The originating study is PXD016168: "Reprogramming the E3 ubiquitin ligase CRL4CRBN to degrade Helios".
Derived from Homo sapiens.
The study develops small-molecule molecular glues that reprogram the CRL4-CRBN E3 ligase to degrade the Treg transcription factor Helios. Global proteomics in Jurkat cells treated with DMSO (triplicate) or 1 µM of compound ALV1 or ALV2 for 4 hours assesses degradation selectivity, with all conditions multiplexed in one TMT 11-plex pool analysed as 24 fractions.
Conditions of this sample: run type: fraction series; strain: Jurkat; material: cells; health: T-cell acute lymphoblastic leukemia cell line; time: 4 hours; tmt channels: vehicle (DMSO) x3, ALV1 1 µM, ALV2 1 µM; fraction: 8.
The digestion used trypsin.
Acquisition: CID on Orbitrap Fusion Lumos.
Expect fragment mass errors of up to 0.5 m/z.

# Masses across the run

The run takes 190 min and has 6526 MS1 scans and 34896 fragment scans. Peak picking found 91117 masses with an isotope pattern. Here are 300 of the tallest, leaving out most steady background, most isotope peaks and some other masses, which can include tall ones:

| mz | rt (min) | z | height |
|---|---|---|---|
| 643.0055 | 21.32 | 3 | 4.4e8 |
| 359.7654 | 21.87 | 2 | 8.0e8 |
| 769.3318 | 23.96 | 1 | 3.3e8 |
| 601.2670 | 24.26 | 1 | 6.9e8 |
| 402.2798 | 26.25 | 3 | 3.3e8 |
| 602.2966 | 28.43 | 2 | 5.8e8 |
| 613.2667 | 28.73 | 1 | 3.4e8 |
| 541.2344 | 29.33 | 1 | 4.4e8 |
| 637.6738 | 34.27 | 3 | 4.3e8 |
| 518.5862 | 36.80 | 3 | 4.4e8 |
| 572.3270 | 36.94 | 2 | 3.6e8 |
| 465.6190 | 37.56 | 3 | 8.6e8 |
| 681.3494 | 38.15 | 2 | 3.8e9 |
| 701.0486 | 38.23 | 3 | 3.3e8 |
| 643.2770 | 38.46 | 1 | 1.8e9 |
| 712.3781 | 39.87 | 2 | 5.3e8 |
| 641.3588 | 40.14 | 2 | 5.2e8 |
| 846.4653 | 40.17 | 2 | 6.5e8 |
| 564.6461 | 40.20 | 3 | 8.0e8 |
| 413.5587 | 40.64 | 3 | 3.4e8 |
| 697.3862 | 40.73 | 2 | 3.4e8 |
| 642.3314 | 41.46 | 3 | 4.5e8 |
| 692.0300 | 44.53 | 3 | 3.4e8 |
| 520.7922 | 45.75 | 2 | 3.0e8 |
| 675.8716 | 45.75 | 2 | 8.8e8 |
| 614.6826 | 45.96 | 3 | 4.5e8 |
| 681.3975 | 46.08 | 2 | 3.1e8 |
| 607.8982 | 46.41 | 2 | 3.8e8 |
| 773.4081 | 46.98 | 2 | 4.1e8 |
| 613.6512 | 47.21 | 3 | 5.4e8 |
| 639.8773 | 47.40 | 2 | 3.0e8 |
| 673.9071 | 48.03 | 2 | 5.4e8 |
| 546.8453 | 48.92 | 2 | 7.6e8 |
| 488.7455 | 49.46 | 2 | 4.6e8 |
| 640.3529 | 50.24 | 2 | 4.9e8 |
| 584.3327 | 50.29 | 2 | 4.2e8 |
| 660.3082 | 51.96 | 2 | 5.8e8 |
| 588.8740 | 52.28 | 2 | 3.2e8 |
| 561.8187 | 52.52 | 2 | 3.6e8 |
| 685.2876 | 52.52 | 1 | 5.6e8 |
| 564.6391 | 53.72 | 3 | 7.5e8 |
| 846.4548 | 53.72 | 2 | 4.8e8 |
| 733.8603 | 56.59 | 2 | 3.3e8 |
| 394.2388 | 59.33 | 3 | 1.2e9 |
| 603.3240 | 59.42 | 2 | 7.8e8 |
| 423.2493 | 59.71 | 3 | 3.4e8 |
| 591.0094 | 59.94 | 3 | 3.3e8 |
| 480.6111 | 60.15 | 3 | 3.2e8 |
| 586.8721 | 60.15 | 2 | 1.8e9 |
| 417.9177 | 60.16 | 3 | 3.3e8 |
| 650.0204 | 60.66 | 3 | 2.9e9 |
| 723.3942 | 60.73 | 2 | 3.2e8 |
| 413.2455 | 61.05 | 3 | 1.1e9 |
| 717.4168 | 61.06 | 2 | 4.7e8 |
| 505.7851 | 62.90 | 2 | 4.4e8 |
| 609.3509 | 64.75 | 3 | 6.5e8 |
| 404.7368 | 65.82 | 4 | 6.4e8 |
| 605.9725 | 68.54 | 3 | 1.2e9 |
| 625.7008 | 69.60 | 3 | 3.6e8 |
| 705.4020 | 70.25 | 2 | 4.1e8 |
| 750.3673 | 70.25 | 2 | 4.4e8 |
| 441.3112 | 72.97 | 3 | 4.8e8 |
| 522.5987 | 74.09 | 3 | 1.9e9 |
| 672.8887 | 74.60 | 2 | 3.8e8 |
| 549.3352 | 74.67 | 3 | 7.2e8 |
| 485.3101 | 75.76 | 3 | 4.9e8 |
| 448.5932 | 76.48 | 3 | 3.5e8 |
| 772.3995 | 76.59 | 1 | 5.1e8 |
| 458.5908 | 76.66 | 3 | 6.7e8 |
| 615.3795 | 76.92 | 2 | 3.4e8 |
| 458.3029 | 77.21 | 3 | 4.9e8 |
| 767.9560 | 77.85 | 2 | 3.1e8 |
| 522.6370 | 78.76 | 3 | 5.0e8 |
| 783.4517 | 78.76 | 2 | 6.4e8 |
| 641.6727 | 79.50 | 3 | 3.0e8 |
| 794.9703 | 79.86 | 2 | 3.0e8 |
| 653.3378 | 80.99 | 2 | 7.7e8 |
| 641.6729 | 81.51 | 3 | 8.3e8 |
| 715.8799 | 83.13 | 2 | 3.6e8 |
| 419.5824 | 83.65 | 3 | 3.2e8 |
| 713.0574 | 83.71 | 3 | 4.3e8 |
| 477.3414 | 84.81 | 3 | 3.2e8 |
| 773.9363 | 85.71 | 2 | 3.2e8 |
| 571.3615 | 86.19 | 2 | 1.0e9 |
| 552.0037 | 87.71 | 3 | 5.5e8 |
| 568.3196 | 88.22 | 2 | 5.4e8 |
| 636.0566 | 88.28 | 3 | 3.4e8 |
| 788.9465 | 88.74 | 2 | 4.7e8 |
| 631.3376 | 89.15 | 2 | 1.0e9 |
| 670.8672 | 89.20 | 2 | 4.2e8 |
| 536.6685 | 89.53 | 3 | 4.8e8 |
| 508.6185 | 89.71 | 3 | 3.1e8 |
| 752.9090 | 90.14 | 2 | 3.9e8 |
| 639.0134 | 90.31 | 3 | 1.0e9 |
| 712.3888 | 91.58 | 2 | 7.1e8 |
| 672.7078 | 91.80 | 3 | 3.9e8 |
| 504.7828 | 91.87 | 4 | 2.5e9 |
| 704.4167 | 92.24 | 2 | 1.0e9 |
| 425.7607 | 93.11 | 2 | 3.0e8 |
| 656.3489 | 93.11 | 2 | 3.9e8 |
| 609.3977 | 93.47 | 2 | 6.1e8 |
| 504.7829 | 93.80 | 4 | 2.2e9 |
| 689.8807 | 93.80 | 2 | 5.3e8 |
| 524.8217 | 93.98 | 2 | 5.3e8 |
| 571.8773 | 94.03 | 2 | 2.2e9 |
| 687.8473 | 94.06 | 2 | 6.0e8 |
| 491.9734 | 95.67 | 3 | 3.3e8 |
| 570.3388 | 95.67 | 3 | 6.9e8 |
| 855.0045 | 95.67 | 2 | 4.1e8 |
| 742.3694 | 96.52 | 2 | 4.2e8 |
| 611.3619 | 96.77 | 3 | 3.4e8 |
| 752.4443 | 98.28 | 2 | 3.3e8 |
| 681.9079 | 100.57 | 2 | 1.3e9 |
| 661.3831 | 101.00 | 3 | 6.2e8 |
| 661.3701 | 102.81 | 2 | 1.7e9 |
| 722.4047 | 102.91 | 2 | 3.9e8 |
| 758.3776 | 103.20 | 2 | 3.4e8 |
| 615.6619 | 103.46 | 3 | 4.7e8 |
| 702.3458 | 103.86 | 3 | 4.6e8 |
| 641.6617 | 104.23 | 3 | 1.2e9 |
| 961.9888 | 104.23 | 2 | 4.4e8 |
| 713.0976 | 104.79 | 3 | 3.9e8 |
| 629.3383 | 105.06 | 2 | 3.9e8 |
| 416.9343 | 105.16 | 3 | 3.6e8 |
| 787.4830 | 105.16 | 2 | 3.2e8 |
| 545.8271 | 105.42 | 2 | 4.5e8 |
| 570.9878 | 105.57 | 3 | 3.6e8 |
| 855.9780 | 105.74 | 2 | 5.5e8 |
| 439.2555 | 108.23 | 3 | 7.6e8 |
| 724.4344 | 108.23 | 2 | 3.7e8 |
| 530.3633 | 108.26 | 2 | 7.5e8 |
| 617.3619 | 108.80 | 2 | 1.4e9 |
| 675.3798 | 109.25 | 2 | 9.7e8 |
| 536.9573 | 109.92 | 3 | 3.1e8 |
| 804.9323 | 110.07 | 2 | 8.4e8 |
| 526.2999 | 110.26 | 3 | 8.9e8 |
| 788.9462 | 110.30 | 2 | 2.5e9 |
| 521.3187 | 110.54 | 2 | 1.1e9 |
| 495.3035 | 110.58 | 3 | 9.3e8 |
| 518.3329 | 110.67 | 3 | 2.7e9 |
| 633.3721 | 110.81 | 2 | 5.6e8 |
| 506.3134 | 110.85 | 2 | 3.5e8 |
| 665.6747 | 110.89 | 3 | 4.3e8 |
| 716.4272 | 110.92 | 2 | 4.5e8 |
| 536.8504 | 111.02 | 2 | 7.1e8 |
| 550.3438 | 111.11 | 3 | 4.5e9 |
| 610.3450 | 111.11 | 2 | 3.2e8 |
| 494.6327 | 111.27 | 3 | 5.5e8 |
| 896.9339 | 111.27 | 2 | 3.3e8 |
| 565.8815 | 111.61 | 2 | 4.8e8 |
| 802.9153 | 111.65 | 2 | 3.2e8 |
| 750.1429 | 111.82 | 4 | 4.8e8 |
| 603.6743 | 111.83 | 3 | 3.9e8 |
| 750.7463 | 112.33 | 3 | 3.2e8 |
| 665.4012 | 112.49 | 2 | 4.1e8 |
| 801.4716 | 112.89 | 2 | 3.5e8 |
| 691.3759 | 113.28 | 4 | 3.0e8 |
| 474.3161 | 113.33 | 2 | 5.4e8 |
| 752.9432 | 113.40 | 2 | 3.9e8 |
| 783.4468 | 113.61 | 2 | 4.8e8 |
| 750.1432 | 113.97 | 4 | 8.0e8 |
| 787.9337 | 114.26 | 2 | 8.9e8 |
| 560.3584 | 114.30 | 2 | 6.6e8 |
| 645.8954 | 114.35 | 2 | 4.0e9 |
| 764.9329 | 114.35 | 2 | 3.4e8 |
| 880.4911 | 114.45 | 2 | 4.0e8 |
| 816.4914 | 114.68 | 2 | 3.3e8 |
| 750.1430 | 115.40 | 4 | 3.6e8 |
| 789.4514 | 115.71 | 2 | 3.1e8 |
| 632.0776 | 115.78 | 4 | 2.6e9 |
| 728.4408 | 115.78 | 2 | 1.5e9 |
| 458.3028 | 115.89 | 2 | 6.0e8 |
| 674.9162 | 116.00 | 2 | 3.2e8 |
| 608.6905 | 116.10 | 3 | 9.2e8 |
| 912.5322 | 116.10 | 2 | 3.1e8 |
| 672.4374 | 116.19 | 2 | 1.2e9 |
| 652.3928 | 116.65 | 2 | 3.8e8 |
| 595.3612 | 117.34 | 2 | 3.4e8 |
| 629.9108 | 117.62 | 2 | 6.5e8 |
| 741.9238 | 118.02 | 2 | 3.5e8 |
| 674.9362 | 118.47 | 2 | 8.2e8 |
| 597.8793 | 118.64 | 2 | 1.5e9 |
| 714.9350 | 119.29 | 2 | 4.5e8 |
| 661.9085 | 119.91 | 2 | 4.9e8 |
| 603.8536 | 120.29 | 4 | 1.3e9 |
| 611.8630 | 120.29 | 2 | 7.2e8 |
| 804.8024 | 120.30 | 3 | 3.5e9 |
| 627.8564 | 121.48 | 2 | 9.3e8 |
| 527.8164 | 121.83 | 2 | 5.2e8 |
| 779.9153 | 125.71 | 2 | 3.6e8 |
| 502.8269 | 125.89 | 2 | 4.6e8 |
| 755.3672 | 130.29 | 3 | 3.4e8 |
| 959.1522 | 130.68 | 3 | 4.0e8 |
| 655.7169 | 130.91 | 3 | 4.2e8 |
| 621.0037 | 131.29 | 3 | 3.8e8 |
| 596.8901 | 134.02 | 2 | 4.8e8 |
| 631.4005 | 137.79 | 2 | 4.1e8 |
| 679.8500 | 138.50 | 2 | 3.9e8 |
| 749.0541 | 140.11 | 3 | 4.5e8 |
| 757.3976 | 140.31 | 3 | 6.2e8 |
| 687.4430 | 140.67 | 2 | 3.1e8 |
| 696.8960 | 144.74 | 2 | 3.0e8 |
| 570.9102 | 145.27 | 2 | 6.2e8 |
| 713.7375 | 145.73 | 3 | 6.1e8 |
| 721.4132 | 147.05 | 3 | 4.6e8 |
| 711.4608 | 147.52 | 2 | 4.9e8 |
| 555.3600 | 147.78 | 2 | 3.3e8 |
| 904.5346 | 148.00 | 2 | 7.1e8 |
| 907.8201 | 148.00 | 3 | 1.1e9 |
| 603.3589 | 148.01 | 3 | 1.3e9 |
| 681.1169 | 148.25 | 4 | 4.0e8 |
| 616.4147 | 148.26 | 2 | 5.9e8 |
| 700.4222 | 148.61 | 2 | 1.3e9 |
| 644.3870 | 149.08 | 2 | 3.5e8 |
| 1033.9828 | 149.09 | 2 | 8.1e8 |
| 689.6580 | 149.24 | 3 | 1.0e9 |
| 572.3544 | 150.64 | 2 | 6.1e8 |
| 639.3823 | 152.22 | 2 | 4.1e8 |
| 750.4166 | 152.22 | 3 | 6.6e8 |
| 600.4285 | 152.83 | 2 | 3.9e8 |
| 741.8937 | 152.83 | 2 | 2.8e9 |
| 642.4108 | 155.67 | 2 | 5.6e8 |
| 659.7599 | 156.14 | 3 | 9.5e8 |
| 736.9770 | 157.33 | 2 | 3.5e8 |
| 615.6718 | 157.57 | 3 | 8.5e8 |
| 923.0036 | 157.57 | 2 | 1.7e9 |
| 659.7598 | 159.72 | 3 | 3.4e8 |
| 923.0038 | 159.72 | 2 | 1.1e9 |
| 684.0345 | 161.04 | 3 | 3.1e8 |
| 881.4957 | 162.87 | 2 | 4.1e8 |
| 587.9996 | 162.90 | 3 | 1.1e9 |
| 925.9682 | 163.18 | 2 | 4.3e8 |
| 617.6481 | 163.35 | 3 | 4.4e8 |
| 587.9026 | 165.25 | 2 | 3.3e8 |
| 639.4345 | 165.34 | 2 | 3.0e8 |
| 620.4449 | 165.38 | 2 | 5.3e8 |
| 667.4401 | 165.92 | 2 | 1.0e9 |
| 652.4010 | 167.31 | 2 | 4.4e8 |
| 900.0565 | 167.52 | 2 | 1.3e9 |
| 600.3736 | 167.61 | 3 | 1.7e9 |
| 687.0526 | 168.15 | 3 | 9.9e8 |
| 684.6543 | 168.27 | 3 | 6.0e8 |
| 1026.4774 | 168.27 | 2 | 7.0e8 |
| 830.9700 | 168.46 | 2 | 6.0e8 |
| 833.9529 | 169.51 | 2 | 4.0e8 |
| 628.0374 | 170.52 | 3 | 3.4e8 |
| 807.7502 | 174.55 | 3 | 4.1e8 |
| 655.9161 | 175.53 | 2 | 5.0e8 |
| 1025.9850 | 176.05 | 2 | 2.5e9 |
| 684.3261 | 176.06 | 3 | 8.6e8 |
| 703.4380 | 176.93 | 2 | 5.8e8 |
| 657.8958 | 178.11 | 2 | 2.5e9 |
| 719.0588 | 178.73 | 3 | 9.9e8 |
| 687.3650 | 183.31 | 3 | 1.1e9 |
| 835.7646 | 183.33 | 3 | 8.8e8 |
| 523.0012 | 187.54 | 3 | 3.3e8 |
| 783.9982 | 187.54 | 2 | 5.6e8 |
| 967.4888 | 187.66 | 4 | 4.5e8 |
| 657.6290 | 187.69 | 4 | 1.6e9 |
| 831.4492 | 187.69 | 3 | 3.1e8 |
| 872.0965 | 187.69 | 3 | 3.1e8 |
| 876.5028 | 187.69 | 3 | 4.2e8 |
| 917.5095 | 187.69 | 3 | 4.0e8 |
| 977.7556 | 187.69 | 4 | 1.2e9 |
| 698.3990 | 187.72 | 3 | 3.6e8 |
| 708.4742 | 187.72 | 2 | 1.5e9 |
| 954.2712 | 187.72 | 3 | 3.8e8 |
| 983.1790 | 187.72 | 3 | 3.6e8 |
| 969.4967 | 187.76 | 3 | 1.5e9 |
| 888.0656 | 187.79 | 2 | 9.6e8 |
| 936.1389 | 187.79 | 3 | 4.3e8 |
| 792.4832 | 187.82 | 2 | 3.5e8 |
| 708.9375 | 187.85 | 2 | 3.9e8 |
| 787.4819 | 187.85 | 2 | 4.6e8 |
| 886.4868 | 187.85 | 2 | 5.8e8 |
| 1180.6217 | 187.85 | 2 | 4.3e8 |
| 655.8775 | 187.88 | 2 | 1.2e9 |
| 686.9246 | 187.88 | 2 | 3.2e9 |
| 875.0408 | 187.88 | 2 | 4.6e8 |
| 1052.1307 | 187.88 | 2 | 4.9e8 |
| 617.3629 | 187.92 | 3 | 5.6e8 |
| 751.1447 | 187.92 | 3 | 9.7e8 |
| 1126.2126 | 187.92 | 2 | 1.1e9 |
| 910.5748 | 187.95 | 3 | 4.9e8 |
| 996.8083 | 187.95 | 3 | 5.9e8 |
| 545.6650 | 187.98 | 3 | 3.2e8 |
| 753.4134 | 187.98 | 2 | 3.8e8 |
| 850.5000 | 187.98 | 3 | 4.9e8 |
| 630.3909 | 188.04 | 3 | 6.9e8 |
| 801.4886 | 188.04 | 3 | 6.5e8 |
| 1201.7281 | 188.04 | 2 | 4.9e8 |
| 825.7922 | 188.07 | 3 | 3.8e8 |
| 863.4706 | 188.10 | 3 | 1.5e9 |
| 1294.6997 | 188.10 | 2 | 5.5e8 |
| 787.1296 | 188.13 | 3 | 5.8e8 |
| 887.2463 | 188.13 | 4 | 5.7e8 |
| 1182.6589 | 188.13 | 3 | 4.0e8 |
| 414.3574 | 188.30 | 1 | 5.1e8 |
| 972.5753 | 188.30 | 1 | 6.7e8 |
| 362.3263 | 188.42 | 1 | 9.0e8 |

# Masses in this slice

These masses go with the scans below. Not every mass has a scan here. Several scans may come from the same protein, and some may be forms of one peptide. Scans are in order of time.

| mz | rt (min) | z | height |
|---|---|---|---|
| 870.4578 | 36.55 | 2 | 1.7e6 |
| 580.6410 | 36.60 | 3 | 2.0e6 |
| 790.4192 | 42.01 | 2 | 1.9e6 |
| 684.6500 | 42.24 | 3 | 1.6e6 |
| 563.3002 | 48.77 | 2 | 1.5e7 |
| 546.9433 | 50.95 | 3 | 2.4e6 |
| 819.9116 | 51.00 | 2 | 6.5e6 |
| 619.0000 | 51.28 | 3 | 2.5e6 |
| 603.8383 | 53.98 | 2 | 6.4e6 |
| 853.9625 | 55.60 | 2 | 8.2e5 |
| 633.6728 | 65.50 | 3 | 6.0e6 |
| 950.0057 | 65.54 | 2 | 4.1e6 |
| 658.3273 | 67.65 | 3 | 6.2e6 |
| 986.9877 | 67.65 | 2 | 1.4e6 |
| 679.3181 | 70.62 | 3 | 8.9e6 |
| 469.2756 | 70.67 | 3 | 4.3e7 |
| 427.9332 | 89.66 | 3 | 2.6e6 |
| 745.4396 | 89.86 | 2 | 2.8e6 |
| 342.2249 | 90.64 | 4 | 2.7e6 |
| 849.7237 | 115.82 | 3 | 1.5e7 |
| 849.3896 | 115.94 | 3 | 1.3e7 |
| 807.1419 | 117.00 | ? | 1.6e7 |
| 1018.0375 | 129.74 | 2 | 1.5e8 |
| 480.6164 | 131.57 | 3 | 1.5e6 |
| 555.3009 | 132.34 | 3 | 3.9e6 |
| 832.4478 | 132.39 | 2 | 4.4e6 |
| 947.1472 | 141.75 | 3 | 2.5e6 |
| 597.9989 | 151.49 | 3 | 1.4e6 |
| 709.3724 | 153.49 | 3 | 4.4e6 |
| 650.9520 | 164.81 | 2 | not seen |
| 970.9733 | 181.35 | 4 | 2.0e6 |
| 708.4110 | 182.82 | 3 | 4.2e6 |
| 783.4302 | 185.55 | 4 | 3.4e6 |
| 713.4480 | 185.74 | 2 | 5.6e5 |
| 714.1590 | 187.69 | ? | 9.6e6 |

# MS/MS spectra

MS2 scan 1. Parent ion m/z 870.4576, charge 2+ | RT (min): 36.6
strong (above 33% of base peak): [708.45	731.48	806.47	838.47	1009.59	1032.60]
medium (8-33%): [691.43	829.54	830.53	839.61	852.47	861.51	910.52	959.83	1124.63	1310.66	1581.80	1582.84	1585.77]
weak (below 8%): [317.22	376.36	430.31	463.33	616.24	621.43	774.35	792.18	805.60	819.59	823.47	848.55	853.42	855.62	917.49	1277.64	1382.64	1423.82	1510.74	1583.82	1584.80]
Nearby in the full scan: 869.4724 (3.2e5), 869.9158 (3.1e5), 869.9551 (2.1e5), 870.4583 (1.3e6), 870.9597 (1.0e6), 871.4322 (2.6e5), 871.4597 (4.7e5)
Interpretation: [TMT6plex]-SLGEDVSDSGTSK[TMT6plex], 99%
Ion assignments: 376.36 -> y1 +K[TMT6plex], 463.33 -> y2 +S, 621.43 -> y4 +GT, 708.45 -> y5 +S, 823.47 -> y6 +D, 910.52 -> y7 +S, 1009.59 -> y8 +V, 1124.63 -> y9 +D, 1310.66 -> y11 +GE, 1423.82 -> y12 +L, 317.22 -> b1 +[TMT6plex]-S, 430.31 -> b2 +L, 731.48 -> b5 +GED, 830.53 -> b6 +V, 917.49 -> b7 +S, 1032.60 -> b8 +D, 1277.64 -> b11 +SGT, 691.43 -> y5-NH3, 805.60 -> y6-H2O, 806.47 -> y6-NH3, 861.51 -> precursor-H2O++

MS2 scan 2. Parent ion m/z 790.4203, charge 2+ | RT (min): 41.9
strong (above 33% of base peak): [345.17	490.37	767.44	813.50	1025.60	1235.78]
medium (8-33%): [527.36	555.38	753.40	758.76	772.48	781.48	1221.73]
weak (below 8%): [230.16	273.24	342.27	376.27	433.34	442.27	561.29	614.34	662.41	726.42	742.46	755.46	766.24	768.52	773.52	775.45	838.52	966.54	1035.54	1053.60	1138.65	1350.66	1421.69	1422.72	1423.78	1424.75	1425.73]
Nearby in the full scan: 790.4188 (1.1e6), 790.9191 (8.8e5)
Interpretation: [TMT6plex]-DPLPDAGASPAPSR, 99%
Ion assignments: 614.34 -> y6, 742.46 -> y8 +GA, 813.50 -> y9 +A, 1025.60 -> y11 +PD, 1138.65 -> y12 +L, 1235.78 -> y13 +P, 345.17 -> b1 +[TMT6plex]-D, 442.27 -> b2 +P, 555.38 -> b3 +L, 767.44 -> b5 +PD, 838.52 -> b6 +A, 966.54 -> b8 +GA, 1053.60 -> b9 +S, 1221.73 -> b11 +PA, 342.27 -> y3-NH3, 1035.54 -> b9-H2O, 527.36 -> y5 or a3, 781.48 -> precursor-H2O++, 768.52 -> b5 iso1

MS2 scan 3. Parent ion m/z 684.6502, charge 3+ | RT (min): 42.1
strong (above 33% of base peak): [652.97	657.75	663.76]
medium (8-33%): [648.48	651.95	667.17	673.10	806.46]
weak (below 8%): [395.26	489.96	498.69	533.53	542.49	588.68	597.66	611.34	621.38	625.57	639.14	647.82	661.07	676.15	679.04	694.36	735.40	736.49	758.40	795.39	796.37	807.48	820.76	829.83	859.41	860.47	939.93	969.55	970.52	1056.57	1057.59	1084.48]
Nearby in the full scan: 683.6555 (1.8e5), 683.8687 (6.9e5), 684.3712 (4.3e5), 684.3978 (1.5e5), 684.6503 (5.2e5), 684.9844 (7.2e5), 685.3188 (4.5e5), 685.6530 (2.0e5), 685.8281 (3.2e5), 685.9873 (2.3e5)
Interpretation: [TMT6plex]-DYINAYSHTM[Oxidation]SEYGR, 99%
Ion assignments: 395.26 -> y3 +YGR, 611.34 -> y5 +SE, 758.40 -> y6 +M[Oxidation], 859.41 -> y7 +T, 498.69 -> y8++ +H, 542.49 -> y9++ +S, 621.38 -> b3 +[TMT6plex]-DYI, 735.40 -> b4 +N, 806.46 -> b5 +A, 969.55 -> b6 +Y, 1056.57 -> b7 +S, 647.82 -> b9++ +HT, 807.48 -> b5 iso1

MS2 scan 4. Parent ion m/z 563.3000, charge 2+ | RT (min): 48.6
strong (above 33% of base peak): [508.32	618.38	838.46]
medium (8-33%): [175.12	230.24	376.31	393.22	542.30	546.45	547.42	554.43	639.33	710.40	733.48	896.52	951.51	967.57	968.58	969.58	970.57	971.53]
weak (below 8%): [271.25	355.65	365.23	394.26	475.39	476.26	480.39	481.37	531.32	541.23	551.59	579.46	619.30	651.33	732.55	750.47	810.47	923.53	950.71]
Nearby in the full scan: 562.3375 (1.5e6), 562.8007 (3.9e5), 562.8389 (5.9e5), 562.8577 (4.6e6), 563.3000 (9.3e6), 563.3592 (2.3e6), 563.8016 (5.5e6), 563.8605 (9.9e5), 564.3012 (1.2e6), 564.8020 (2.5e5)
Interpretation: [TMT6plex]-YDMAQLR, 99%
Ion assignments: 175.12 -> y1 +R, 618.38 -> y5, 733.48 -> y6 +D, 393.22 -> b1 +[TMT6plex]-Y, 508.32 -> b2 +D, 639.33 -> b3 +M, 710.40 -> b4 +A, 838.46 -> b5 +Q, 951.51 -> b6 +L, 271.25 -> y2-NH3, 365.23 -> a1, 480.39 -> a2, 810.47 -> a5, 923.53 -> a6, 554.43 -> precursor-H2O++, 394.26 -> b1 iso1, 619.30 -> y5 iso1

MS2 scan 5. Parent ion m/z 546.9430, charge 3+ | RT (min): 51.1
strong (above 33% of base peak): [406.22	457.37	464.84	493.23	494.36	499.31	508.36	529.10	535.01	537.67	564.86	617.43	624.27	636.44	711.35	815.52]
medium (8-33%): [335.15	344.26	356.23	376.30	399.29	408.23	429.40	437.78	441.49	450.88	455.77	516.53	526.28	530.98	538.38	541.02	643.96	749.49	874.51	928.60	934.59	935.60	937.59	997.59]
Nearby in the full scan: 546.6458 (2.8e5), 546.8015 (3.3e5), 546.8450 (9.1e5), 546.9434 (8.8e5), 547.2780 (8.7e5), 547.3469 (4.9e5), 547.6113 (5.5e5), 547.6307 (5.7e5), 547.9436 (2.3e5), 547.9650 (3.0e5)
Interpretation: [TMT6plex]-QIEGTGISMSAC[Carbamidomethyl]R, 99%
Ion assignments: 335.15 -> y2 +C[Carbamidomethyl]R, 406.22 -> y3 +A, 493.23 -> y4 +S, 624.27 -> y5 +M, 711.35 -> y6 +S, 356.23 -> y6++, 441.49 -> y8++ +GI, 815.52 -> b6, 408.23 -> b6++, 928.60 -> b7 +I, 464.84 -> b7++, 508.36 -> b8++ +S, 617.43 -> b10++ +MS, 399.29 -> b6-H2O++, 455.77 -> b7-H2O++, 997.59 -> b8-H2O, 499.31 -> b8-H2O++, 564.86 -> b9-H2O++, 643.96 -> b11-H2O++, 541.02 -> precursor-H2O+++

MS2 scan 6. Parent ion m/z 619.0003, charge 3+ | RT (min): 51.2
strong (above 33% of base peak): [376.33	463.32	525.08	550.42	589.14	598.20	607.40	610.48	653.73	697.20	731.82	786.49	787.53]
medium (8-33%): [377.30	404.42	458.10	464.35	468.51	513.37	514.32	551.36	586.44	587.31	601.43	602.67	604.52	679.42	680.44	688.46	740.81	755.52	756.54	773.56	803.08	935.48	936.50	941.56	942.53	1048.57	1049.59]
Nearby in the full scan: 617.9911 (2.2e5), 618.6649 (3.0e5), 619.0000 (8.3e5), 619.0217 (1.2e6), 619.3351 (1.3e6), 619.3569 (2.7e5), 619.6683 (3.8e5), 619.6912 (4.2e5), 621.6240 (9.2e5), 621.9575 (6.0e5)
Interpretation: [TMT6plex]-VEQEGYLQESSK[TMT6plex], 99%
Ion assignments: 376.33 -> y1 +K[TMT6plex], 463.32 -> y2 +S, 550.42 -> y3 +S, 679.42 -> y4 +E, 404.42 -> y5++ +Q, 586.44 -> b3 +[TMT6plex]-VEQ, 935.48 -> b6 +EGY, 468.51 -> b6++, 1048.57 -> b7 +L, 525.08 -> b7++, 589.14 -> b8++ +Q, 653.73 -> b9++ +E, 697.20 -> b10++ +S, 377.30 -> y1 iso1, 464.35 -> y2 iso1, 680.44 -> y4 iso1

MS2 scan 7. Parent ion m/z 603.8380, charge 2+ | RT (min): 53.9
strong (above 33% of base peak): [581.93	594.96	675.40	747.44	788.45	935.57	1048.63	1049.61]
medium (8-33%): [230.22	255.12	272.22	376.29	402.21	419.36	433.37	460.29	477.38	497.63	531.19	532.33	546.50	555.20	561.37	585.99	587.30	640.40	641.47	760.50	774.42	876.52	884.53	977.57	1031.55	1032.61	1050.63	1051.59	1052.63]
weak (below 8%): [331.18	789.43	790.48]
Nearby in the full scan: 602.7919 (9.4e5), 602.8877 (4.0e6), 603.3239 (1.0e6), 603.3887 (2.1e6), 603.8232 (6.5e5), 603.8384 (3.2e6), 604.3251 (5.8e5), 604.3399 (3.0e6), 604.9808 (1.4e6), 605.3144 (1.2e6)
Interpretation: [TMT6plex]-TETNIFPR, 99%
Ion assignments: 272.22 -> y2 +PR, 419.36 -> y3 +F, 532.33 -> y4 +I, 747.44 -> y6 +TN, 876.52 -> y7 +E, 331.18 -> b1 +[TMT6plex]-T, 460.29 -> b2 +E, 561.37 -> b3 +T, 675.40 -> b4 +N, 788.45 -> b5 +I, 935.57 -> b6 +F, 1032.61 -> b7 +P, 255.12 -> y2-NH3, 402.21 -> y3-NH3, 760.50 -> a5, 594.96 -> precursor-H2O++, 789.43 -> b5 iso1

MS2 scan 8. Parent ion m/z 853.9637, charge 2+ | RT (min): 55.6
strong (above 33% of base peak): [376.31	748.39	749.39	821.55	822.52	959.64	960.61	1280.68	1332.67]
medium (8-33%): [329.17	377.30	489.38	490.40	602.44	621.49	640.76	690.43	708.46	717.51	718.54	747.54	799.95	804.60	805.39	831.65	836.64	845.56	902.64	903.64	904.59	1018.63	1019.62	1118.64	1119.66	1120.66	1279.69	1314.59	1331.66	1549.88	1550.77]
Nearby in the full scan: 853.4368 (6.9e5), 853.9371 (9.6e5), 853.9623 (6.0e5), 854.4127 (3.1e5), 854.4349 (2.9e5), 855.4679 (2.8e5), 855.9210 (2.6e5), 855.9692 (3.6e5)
Interpretation: [TMT6plex]-GC[Carbamidomethyl]VSDPLQTSGK[TMT6plex], 90%
Ion assignments: 376.31 -> y1 +K[TMT6plex], 621.49 -> y4 +TSG, 959.64 -> y7 +PLQ, 748.39 -> b5, 1331.66 -> b11, 1314.59 -> b11-NH3, 377.30 -> y1 iso1

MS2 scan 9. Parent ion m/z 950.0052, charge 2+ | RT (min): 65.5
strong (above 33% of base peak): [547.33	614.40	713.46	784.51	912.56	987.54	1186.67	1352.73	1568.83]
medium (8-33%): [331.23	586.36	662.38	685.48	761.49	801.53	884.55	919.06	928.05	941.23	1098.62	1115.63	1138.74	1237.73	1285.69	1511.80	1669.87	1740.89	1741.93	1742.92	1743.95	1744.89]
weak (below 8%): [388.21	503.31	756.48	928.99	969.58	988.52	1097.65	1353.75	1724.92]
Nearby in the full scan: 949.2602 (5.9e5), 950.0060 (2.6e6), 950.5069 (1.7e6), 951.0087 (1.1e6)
Interpretation: [TMT6plex]-TGPEVAQPEVDTTLGR, 99%
Ion assignments: 547.33 -> y5, 662.38 -> y6 +D, 761.49 -> y7 +V, 987.54 -> y9 +PE, 1115.63 -> y10 +Q, 1186.67 -> y11 +A, 1285.69 -> y12 +V, 1511.80 -> y14 +PE, 1568.83 -> y15 +G, 331.23 -> b1 +[TMT6plex]-T, 388.21 -> b2 +G, 614.40 -> b4 +PE, 713.46 -> b5 +V, 784.51 -> b6 +A, 912.56 -> b7 +Q, 1138.74 -> b9 +PE, 1237.73 -> b10 +V, 1352.73 -> b11 +D, 1724.92 -> b15, 969.58 -> y9-H2O, 1097.65 -> y10-H2O, 1098.62 -> y10-NH3, 586.36 -> a4, 685.48 -> a5, 884.55 -> a7, 941.23 -> precursor-H2O++, 988.52 -> y9 iso1, 1353.75 -> b11 iso1

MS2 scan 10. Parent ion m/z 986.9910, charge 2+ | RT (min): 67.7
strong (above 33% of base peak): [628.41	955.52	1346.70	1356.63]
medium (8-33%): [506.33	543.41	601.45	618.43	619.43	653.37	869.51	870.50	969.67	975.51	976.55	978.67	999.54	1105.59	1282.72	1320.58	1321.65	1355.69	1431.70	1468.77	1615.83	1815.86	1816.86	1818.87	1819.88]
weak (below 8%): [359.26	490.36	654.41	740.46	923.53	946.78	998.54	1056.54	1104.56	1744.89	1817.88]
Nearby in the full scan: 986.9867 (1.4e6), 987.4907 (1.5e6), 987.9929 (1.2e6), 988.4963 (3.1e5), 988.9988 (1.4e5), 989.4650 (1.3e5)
Interpretation: [TMT6plex]-EFFSEEGGQDQGGK[TMT6plex], 99%
Ion assignments: 490.36 -> y3 +GGK[TMT6plex], 618.43 -> y4 +Q, 975.51 -> y8, 1104.56 -> y9 +E, 1320.58 -> y11 +SE, 506.33 -> b2 +[TMT6plex]-EF, 653.37 -> b3 +F, 740.46 -> b4 +S, 869.51 -> b5 +E, 998.54 -> b6 +E, 1355.69 -> b10, 601.45 -> y4-NH3, 619.43 -> y4 iso1

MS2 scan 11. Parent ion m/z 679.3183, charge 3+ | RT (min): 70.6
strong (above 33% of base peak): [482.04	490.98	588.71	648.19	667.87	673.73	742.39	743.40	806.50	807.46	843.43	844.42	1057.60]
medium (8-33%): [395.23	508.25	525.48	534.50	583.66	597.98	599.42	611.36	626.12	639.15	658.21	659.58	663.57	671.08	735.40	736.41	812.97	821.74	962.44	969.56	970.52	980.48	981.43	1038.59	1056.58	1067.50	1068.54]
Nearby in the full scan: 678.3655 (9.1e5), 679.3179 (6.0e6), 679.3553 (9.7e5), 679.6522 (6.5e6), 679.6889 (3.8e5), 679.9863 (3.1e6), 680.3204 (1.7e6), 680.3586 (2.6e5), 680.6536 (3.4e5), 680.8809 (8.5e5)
Compared with scan 3, this peptide measures about 16.00 Da lighter. Shared peaks include scan 3's b4, b5, b6, b7, b9++, y3 and y5. Moved by the same mass, divided by the ion's charge: scan 3's y6 to 742.39, y7 to 843.43, y8++ to 490.98, y9++ to 534.50.
Interpretation: [TMT6plex]-DYINAYSHTMSEYGR, 99%
Ion assignments: 395.23 -> y3 +YGR, 611.36 -> y5 +SE, 742.39 -> y6 +M, 843.43 -> y7 +T, 980.48 -> y8 +H, 490.98 -> y8++, 1067.50 -> y9 +S, 534.50 -> y9++, 508.25 -> b2 +[TMT6plex]-DY, 735.40 -> b4 +IN, 806.50 -> b5 +A, 969.56 -> b6 +Y, 1056.58 -> b7 +S, 648.19 -> b9++ +HT, 821.74 -> b12++ +MSE, 962.44 -> y8-H2O, 1038.59 -> b7-H2O, 673.73 -> precursor-H2O+++, 743.40 -> y6 iso1, 807.46 -> b5 iso1, 844.42 -> y7 iso1

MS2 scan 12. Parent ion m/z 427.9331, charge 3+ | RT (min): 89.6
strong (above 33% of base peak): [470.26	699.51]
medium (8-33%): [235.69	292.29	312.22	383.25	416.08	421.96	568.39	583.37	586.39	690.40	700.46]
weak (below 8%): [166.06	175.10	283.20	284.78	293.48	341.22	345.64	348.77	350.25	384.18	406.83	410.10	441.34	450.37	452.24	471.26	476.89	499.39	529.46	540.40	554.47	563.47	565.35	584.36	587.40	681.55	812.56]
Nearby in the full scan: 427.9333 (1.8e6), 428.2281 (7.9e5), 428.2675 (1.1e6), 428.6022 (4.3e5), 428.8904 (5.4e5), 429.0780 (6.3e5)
Interpretation: [TMT6plex]-VLGSLLSAHR, 99%
Ion assignments: 175.10 -> y1 +R, 312.22 -> y2 +H, 383.25 -> y3 +A, 470.26 -> y4 +S, 235.69 -> y4++, 583.37 -> y5 +L, 292.29 -> y5++, 348.77 -> y6++ +L, 499.39 -> b3 +[TMT6plex]-VLG, 586.39 -> b4 +S, 699.51 -> b5 +L, 350.25 -> b5++, 812.56 -> b6 +L, 406.83 -> b6++, 450.37 -> b7++ +S, 554.47 -> b9++ +AH, 452.24 -> y4-H2O, 565.35 -> y5-H2O, 283.20 -> y5-H2O++, 568.39 -> b4-H2O, 681.55 -> b5-H2O, 341.22 -> b5-H2O++, 441.34 -> b7-H2O++, 421.96 -> precursor-H2O+++, 384.18 -> y3 iso1, 471.26 -> y4 iso1, 584.36 -> y5 iso1, 587.40 -> b4 iso1, 700.46 -> b5 iso1

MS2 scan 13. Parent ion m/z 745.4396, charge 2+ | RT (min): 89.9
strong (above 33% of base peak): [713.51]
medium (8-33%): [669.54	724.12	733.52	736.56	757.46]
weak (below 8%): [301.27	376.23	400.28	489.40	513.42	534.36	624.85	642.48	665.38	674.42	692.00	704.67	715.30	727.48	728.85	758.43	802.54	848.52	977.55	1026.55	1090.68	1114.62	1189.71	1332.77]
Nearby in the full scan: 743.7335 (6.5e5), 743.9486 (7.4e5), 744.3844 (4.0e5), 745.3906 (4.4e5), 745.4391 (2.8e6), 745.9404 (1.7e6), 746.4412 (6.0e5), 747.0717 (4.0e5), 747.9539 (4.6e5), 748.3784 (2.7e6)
Interpretation: [TMT6plex]-AVLEDPM[Oxidation]LK[TMT6plex], 99%
Ion assignments: 376.23 -> y1 +K[TMT6plex], 489.40 -> y2 +L, 733.52 -> y4 +PM[Oxidation], 848.52 -> y5 +D, 1090.68 -> y7 +LE, 301.27 -> b1 +[TMT6plex]-A, 400.28 -> b2 +V, 513.42 -> b3 +L, 642.48 -> b4 +E, 757.46 -> b5 +D, 1114.62 -> b8 +PM[Oxidation]L, 736.56 -> precursor-H2O++, 758.43 -> b5 iso1

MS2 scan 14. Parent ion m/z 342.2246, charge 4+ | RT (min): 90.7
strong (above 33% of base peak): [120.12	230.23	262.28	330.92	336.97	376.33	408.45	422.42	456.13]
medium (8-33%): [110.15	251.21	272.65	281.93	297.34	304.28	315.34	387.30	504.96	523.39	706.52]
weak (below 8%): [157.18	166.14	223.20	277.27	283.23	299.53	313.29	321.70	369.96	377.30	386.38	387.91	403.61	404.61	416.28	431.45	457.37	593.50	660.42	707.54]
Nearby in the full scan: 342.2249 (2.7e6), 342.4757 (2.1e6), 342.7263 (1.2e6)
Interpretation: [TMT6plex]-LLHLHFK[TMT6plex], 99%
Ion assignments: 376.33 -> y1 +K[TMT6plex], 523.39 -> y2 +F, 262.28 -> y2++, 660.42 -> y3 +H, 387.30 -> y4++ +L, 456.13 -> y5++ +H, 304.28 -> y5+++, 593.50 -> b3 +[TMT6plex]-LLH, 297.34 -> b3++, 706.52 -> b4 +L, 422.42 -> b5++ +H, 281.93 -> b5+++, 315.34 -> a1, 330.92 -> y3++ or b6+++, 110.15 -> immonium H, 120.12 -> immonium F, 377.30 -> y1 iso1, 707.54 -> b4 iso1

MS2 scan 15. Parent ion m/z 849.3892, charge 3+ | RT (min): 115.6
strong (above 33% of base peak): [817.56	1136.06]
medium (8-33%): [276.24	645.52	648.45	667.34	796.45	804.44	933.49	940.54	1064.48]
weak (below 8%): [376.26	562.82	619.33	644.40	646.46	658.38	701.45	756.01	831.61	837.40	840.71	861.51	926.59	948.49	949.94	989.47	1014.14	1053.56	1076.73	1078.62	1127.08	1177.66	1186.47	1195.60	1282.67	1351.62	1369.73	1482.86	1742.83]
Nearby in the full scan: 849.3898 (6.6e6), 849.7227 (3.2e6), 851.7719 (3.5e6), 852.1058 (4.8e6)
Interpretation: [TMT6plex]-SLTIGC[Carbamidomethyl]SSC[Carbamidomethyl]SSLMEHFEDTR, 99%
Ion assignments: 276.24 -> y2 +TR, 667.34 -> y5 +FED, 804.44 -> y6 +H, 933.49 -> y7 +E, 1064.48 -> y8 +M, 1351.62 -> y11 +SSL, 562.82 -> y14+++ +SSC[Carbamidomethyl], 644.40 -> b4, 701.45 -> b5 +G, 861.51 -> b6 +C[Carbamidomethyl], 948.49 -> b7 +S, 1195.60 -> b9 +SC[Carbamidomethyl], 1282.67 -> b10 +S, 1369.73 -> b11 +S, 1482.86 -> b12 +L, 1742.83 -> b14 +ME, 940.54 -> b15++ +H, 1014.14 -> b16++ +F, 1078.62 -> b17++ +E, 1136.06 -> b18++ +D, 1186.47 -> b19++ +T, 1127.08 -> b18-H2O++

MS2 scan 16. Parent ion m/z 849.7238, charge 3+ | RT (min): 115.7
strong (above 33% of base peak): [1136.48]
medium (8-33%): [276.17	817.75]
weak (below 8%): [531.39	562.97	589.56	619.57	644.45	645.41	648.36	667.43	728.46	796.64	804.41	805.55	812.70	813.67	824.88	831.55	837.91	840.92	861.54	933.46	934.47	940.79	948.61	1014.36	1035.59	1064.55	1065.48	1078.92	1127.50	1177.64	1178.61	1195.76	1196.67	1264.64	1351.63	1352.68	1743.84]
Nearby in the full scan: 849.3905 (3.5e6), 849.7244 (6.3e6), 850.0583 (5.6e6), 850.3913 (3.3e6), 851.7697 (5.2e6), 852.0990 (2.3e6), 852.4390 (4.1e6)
Interpretation: [TMT6plex]-SLTIGC[Carbamidomethyl]SSC[Carbamidomethyl]SSLMEHFEDTR with an M+1 precursor, 99%
Ion assignments: 276.17 -> y2 +TR, 804.41 -> y6, 933.46 -> y7 +E, 1064.55 -> y8 +M, 1264.64 -> y10 +SL, 531.39 -> b3 +[TMT6plex]-SLT, 644.45 -> b4 +I, 861.54 -> b6 +GC[Carbamidomethyl], 948.61 -> b7 +S, 1035.59 -> b8 +S, 1195.76 -> b9 +C[Carbamidomethyl], 1136.48 -> b18++, 1065.48 -> y8 iso1, 1196.67 -> b9 iso1

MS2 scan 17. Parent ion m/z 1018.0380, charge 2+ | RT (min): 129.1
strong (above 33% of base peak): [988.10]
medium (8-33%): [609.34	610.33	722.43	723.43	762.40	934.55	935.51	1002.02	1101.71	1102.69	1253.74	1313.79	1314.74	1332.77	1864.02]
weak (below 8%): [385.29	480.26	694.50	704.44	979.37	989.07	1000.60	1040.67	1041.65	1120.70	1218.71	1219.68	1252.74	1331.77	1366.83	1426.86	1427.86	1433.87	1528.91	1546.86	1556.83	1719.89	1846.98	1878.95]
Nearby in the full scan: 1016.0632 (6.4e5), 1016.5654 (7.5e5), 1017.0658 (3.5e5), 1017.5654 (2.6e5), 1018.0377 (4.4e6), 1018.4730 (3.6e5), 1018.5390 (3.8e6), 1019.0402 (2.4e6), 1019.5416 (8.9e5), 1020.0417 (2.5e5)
Interpretation: no reliable match

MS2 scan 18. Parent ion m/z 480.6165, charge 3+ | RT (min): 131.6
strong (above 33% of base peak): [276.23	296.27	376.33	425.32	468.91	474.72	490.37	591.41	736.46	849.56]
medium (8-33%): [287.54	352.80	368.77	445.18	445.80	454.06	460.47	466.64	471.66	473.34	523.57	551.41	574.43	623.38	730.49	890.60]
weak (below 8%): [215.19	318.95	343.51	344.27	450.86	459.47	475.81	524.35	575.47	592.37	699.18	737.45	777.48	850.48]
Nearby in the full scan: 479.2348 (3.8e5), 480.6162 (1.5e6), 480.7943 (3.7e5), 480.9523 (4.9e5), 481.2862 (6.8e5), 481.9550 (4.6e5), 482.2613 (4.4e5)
Interpretation: [TMT6plex]-DFMLITNK[TMT6plex], 99%
Ion assignments: 376.33 -> y1 +K[TMT6plex], 490.37 -> y2 +N, 591.41 -> y3 +T, 296.27 -> y3++, 352.80 -> y4++ +I, 623.38 -> b3 +[TMT6plex]-DFM, 736.46 -> b4 +L, 368.77 -> b4++, 849.56 -> b5 +I, 425.32 -> b5++, 473.34 -> y2-NH3, 574.43 -> y3-NH3, 575.47 -> y3-NH3 iso1, 592.37 -> y3 iso1, 737.45 -> b4 iso1, 850.48 -> b5 iso1

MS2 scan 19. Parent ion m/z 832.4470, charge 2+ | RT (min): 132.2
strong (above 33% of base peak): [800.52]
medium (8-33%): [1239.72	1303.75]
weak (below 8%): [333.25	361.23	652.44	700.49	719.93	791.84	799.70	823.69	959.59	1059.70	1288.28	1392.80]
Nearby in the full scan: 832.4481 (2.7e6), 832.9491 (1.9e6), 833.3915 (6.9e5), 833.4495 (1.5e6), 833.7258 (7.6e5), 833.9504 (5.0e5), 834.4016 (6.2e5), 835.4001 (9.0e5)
Interpretation: [TMT6plex]-MPM[Oxidation]FIVNTNVPR, 90%
Ion assignments: 700.49 -> y6, 799.70 -> y7 +V, 1059.70 -> y9 +FI, 1303.75 -> y11 +PM[Oxidation], 361.23 -> b1 +[TMT6plex]-M, 1392.80 -> b10, 333.25 -> a1, 823.69 -> precursor-H2O++

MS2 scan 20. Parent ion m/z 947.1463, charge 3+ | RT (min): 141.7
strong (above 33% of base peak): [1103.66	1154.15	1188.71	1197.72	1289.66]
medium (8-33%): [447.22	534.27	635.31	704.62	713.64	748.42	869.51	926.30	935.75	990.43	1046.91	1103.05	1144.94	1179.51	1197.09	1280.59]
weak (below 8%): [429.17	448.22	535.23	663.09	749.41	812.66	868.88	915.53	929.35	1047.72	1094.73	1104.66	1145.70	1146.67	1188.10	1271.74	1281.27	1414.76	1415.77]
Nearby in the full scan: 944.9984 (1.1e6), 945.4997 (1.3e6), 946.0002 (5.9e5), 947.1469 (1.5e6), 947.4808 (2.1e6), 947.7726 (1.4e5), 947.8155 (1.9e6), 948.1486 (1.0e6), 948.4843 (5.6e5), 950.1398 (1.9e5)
Interpretation: [TMT6plex]-FAGQNQHPSGATPTLNQLLTSPSPM[Oxidation], 99%
Ion assignments: 447.22 -> y4, 534.27 -> y5 +S, 635.31 -> y6 +T, 748.42 -> y7 +L, 1103.66 -> y10 +NQL, 1414.76 -> y13 +PTL, 663.09 -> b11++, 713.64 -> b12++ +T, 812.66 -> b14++ +PT, 868.88 -> b15++ +L, 926.30 -> b16++ +N, 990.43 -> b17++ +Q, 1103.05 -> b19++ +LL, 1289.66 -> b23++, 429.17 -> y4-H2O, 704.62 -> b12-H2O++, 1144.94 -> b20-H2O++, 1046.91 -> b18++ or y20++, 1280.59 -> b23-H2O++ or b23-NH3++, 535.23 -> y5 iso1, 749.41 -> y7 iso1, 1104.66 -> y10 iso1

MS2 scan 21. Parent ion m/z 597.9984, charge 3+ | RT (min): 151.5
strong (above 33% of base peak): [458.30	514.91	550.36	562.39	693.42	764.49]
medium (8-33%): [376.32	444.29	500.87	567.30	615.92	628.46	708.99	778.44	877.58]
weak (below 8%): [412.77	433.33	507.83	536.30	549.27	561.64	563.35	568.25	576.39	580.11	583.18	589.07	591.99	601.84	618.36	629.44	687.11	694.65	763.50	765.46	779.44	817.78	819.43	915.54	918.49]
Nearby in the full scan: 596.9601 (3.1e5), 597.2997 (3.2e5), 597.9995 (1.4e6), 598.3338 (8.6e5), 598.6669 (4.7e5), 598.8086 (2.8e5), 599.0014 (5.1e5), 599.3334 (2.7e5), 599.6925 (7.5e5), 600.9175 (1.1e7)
Interpretation: [TMT6plex]-GFLAC[Carbamidomethyl]HLAMWK[TMT6plex], 99%
Ion assignments: 376.32 -> y1 +K[TMT6plex], 562.39 -> y2 +W, 693.42 -> y3 +M, 764.49 -> y4 +A, 877.58 -> y5 +L, 507.83 -> y6++ +H, 618.36 -> b4, 778.44 -> b5 +C[Carbamidomethyl], 915.54 -> b6 +H, 458.30 -> b6++, 514.91 -> b7++ +L, 550.36 -> b8++ +A, 615.92 -> b9++ +M, 708.99 -> b10++ +W, 563.35 -> y2 iso1, 765.46 -> y4 iso1, 779.44 -> b5 iso1

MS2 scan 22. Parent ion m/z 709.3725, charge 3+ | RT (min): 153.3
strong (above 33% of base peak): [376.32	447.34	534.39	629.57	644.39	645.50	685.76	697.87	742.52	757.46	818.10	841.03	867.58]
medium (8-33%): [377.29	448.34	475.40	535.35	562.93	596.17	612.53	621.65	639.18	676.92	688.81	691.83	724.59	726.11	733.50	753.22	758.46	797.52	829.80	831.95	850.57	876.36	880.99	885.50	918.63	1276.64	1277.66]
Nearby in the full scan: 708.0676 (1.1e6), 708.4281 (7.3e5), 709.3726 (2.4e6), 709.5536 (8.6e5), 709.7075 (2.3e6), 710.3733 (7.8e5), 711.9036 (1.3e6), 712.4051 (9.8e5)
Interpretation: MEAQALLQDYISTQSAK[TMT6plex], 90%
Ion assignments: 376.32 -> y1 +K[TMT6plex], 447.34 -> y2 +A, 534.39 -> y3 +S, 850.57 -> y6 +STQ, 621.65 -> y9++ +DYI, 685.76 -> y10++ +Q, 644.39 -> b6, 757.46 -> b7 +L, 885.50 -> b8 +Q, 1276.64 -> b11 +DYI, 639.18 -> b11++, 876.36 -> b16++, 612.53 -> y9-H2O++, 377.29 -> y1 iso1, 448.34 -> y2 iso1, 535.35 -> y3 iso1, 758.46 -> b7 iso1

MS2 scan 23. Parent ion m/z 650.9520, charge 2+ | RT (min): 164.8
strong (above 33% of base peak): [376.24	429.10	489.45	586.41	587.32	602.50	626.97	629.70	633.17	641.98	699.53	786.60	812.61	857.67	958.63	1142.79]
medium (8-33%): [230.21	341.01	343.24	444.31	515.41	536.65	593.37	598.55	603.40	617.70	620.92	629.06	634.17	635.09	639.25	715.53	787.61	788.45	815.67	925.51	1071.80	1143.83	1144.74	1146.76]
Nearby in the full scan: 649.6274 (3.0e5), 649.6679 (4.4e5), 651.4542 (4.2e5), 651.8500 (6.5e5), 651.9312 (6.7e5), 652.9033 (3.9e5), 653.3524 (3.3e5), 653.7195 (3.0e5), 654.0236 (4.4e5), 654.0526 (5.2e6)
Interpretation: [TMT6plex]-LTAALILK[TMT6plex], 99%
Ion assignments: 376.24 -> y1 +K[TMT6plex], 489.45 -> y2 +L, 602.50 -> y3 +I, 715.53 -> y4 +L, 786.60 -> y5 +A, 857.67 -> y6 +A, 958.63 -> y7 +T, 343.24 -> b1 +[TMT6plex]-L, 444.31 -> b2 +T, 515.41 -> b3 +A, 586.41 -> b4 +A, 699.53 -> b5 +L, 812.61 -> b6 +I, 641.98 -> precursor-H2O++, 587.32 -> b4 iso1, 603.40 -> y3 iso1, 787.61 -> y5 iso1

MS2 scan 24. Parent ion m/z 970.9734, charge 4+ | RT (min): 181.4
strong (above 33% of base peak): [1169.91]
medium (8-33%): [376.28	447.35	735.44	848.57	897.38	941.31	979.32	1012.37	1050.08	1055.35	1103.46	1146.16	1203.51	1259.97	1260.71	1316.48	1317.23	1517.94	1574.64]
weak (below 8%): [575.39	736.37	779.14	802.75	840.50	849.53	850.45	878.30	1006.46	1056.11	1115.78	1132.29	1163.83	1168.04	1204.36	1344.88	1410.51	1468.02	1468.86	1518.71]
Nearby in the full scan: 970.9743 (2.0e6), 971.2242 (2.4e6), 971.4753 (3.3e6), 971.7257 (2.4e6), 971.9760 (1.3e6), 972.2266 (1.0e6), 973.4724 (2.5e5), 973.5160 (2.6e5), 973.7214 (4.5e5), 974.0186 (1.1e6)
Interpretation: AIVDC[Carbamidomethyl]GFEHPSEVQHEC[Carbamidomethyl]IPQAILGMDVLC[Carbamidomethyl]QAK[TMT6plex], 90%
Ion assignments: 376.28 -> y1 +K[TMT6plex], 447.35 -> y2 +A, 575.39 -> y3 +Q, 735.44 -> y4 +C[Carbamidomethyl], 848.57 -> y5 +L, 1055.35 -> b18++, 1103.46 -> b19++ +P, 1203.51 -> b21++ +QA, 1259.97 -> b22++ +I, 1316.48 -> b23++ +L, 1344.88 -> b24++ +G, 1410.51 -> b25++ +M, 1468.02 -> b26++ +D, 736.37 -> y4 iso1, 849.53 -> y5 iso1

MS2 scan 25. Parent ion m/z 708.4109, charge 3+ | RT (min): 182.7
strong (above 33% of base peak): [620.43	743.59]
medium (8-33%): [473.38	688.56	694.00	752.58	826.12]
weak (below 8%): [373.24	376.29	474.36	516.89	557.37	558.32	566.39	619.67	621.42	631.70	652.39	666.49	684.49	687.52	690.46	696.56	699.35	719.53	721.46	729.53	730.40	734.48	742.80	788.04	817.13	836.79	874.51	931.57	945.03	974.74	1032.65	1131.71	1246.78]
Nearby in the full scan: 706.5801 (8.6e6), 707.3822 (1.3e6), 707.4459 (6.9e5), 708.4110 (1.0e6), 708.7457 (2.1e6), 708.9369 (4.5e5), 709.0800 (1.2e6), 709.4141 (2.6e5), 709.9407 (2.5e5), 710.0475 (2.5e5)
Interpretation: [TMT6plex]-NTIYPLTVDGTVFPK[TMT6plex], 99%
Ion assignments: 376.29 -> y1 +K[TMT6plex], 473.38 -> y2 +P, 620.43 -> y3 +F, 719.53 -> y4 +V, 721.46 -> b4, 931.57 -> b6 +PL, 1032.65 -> b7 +T, 1131.71 -> b8 +V, 752.58 -> b12++, 826.12 -> b13++ +F, 557.37 -> b8-H2O++, 694.00 -> b11-H2O++, 743.59 -> b12-H2O++, 817.13 -> b13-H2O++, 474.36 -> y2 iso1, 621.42 -> y3 iso1

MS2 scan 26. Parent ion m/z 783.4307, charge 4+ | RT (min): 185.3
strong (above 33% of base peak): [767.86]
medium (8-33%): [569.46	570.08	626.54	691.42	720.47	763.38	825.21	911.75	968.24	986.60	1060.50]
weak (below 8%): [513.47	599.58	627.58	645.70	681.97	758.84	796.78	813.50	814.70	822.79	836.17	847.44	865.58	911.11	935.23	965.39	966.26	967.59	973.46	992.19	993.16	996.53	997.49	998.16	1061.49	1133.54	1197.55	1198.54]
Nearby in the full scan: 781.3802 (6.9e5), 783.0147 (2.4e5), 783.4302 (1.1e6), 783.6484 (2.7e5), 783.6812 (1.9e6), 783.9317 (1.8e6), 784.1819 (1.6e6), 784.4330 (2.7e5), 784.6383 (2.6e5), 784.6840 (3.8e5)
Interpretation: [TMT6plex]-VLALPGK[TMT6plex]PPFLTQLHSC[Carbamidomethyl]FQTM[Oxidation]DR, 99%
Ion assignments: 813.50 -> y6, 973.46 -> y7 +C[Carbamidomethyl], 1060.50 -> y8 +S, 1197.55 -> y9 +H, 997.49 -> y16++, 513.47 -> b3 +[TMT6plex]-VLA, 626.54 -> b4 +L, 569.46 -> b7++ +PGK[TMT6plex], 796.78 -> b11++, 911.11 -> b13++ +TQ, 967.59 -> b14++ +L, 691.42 -> b15+++ +H, 986.60 -> b22+++, 767.86 -> b17-H2O+++ or b17-NH3+++, 627.58 -> b4 iso1, 1061.49 -> y8 iso1, 1198.54 -> y9 iso1

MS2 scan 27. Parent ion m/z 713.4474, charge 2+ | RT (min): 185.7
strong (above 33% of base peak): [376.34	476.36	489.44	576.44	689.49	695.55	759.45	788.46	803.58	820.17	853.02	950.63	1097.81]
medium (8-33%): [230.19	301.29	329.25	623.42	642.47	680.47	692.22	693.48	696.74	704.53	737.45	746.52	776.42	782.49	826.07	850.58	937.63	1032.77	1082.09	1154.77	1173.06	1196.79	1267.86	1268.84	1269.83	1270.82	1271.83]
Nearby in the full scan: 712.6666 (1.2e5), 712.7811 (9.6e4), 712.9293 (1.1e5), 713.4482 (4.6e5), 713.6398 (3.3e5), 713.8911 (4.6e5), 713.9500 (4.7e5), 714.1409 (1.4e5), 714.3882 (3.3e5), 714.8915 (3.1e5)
Interpretation: [TMT6plex]-VFFGGLSIK[TMT6plex], 99%
Ion assignments: 376.34 -> y1 +K[TMT6plex], 489.44 -> y2 +I, 576.44 -> y3 +S, 689.49 -> y4 +L, 746.52 -> y5 +G, 803.58 -> y6 +G, 950.63 -> y7 +F, 1097.81 -> y8 +F, 329.25 -> b1 +[TMT6plex]-V, 476.36 -> b2 +F, 623.42 -> b3 +F, 680.47 -> b4 +G, 737.45 -> b5 +G, 850.58 -> b6 +L, 937.63 -> b7 +S, 301.29 -> a1, 704.53 -> precursor-H2O++

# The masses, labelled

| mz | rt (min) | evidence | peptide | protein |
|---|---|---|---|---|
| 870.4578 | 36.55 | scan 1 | [TMT6plex]-SLGEDVSDSGTSK[TMT6plex] | NSD1 |
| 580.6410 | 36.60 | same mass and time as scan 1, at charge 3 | [TMT6plex]-SLGEDVSDSGTSK[TMT6plex] | NSD1 |
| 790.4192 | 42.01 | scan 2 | [TMT6plex]-DPLPDAGASPAPSR | PPM1D |
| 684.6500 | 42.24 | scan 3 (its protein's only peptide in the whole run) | [TMT6plex]-DYINAYSHTM[Oxidation]SEYGR | STX18 (rests on one peptide) |
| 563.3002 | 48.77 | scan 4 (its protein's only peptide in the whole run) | [TMT6plex]-YDMAQLR | METTL2A (or a close relative) (rests on one peptide) |
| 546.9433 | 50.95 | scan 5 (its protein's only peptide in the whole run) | [TMT6plex]-QIEGTGISMSAC[Carbamidomethyl]R | CDK8 (or a close relative) (rests on one peptide) |
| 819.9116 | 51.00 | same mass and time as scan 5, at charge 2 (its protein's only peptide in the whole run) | [TMT6plex]-QIEGTGISMSAC[Carbamidomethyl]R | CDK8 (or a close relative) (rests on one peptide) |
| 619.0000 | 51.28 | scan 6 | [TMT6plex]-VEQEGYLQESSK[TMT6plex] | MYB |
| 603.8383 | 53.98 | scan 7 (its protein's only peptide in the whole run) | [TMT6plex]-TETNIFPR | TOP3A (rests on one peptide) |
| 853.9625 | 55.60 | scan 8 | [TMT6plex]-GC[Carbamidomethyl]VSDPLQTSGK[TMT6plex] | NSD1 |
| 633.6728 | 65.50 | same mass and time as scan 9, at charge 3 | [TMT6plex]-TGPEVAQPEVDTTLGR | CES3 |
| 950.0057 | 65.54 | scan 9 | [TMT6plex]-TGPEVAQPEVDTTLGR | CES3 |
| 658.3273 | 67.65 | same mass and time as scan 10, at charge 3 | [TMT6plex]-EFFSEEGGQDQGGK[TMT6plex] | EDEM1 |
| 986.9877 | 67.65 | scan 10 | [TMT6plex]-EFFSEEGGQDQGGK[TMT6plex] | EDEM1 |
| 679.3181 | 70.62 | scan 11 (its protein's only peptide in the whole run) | [TMT6plex]-DYINAYSHTMSEYGR | STX18 (rests on one peptide) |
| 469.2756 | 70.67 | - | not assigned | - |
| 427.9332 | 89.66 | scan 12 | [TMT6plex]-VLGSLLSAHR | EDEM1 |
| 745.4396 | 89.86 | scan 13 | [TMT6plex]-AVLEDPM[Oxidation]LK[TMT6plex] | PIK3C3 |
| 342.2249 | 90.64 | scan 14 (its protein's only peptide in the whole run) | [TMT6plex]-LLHLHFK[TMT6plex] | CENPX (rests on one peptide) |
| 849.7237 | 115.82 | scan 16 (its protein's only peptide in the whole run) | [TMT6plex]-SLTIGC[Carbamidomethyl]SSC[Carbamidomethyl]SSLMEHFEDTR with an M+1 precursor | HAUS7 (rests on one peptide) |
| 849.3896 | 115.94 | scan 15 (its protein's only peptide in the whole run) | [TMT6plex]-SLTIGC[Carbamidomethyl]SSC[Carbamidomethyl]SSLMEHFEDTR | HAUS7 (rests on one peptide) |
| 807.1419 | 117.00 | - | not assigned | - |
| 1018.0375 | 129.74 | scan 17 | not assigned | - |
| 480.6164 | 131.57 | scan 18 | [TMT6plex]-DFMLITNK[TMT6plex] | CHURC1 |
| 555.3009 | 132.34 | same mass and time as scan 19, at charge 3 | [TMT6plex]-MPM[Oxidation]FIVNTNVPR | MIF |
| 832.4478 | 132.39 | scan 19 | [TMT6plex]-MPM[Oxidation]FIVNTNVPR | MIF |
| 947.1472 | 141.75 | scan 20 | [TMT6plex]-FAGQNQHPSGATPTLNQLLTSPSPM[Oxidation] | ARID1B |
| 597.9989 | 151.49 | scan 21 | [TMT6plex]-GFLAC[Carbamidomethyl]HLAMWK[TMT6plex] | PPM1D |
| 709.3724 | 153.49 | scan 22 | MEAQALLQDYISTQSAK[TMT6plex] | AARSD1 |
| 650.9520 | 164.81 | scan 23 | [TMT6plex]-LTAALILK[TMT6plex] | ARID2 |
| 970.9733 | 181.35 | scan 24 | AIVDC[Carbamidomethyl]GFEHPSEVQHEC[Carbamidomethyl]IPQAILGMDVLC[Carbamidomethyl]QAK[TMT6plex] | DDX39B (or a close relative) |
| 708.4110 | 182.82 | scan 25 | [TMT6plex]-NTIYPLTVDGTVFPK[TMT6plex] | CES3 |
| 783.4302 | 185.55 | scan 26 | [TMT6plex]-VLALPGK[TMT6plex]PPFLTQLHSC[Carbamidomethyl]FQTM[Oxidation]DR | PRKCB |
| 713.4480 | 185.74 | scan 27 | [TMT6plex]-VFFGGLSIK[TMT6plex] | DDX39B (or a close relative) |
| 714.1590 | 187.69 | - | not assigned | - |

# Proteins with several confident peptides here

- Scans 1 and 8: 2 peptides of Histone-lysine N-methyltransferase, H3 lysine-36 specific (NSD1, Q96L73). These scans cover residues 871-883 and 2507-2518 of its 2696 residues.
- Scans 2 and 21: 2 peptides of Protein phosphatase 1D (PPM1D, O15297). These scans cover residues 77-90 and 145-155 of its 605 residues.
- Scans 9 and 25: 2 peptides of Carboxylesterase 3 (CES3, Q6UWW8). These scans cover residues 27-42 and 309-323 of its 571 residues.
- Scans 10 and 12: 2 peptides of ER degradation-enhancing alpha-mannosidase-like protein 1 (EDEM1, Q92611). These scans cover residues 230-239 and 597-610 of its 657 residues.
- Scans 24 and 27: 2 peptides of Spliceosome RNA helicase DDX39B (DDX39B, Q13838). These scans cover residues 59-90 and 147-155 of its 428 residues. Each could also come from a close relative.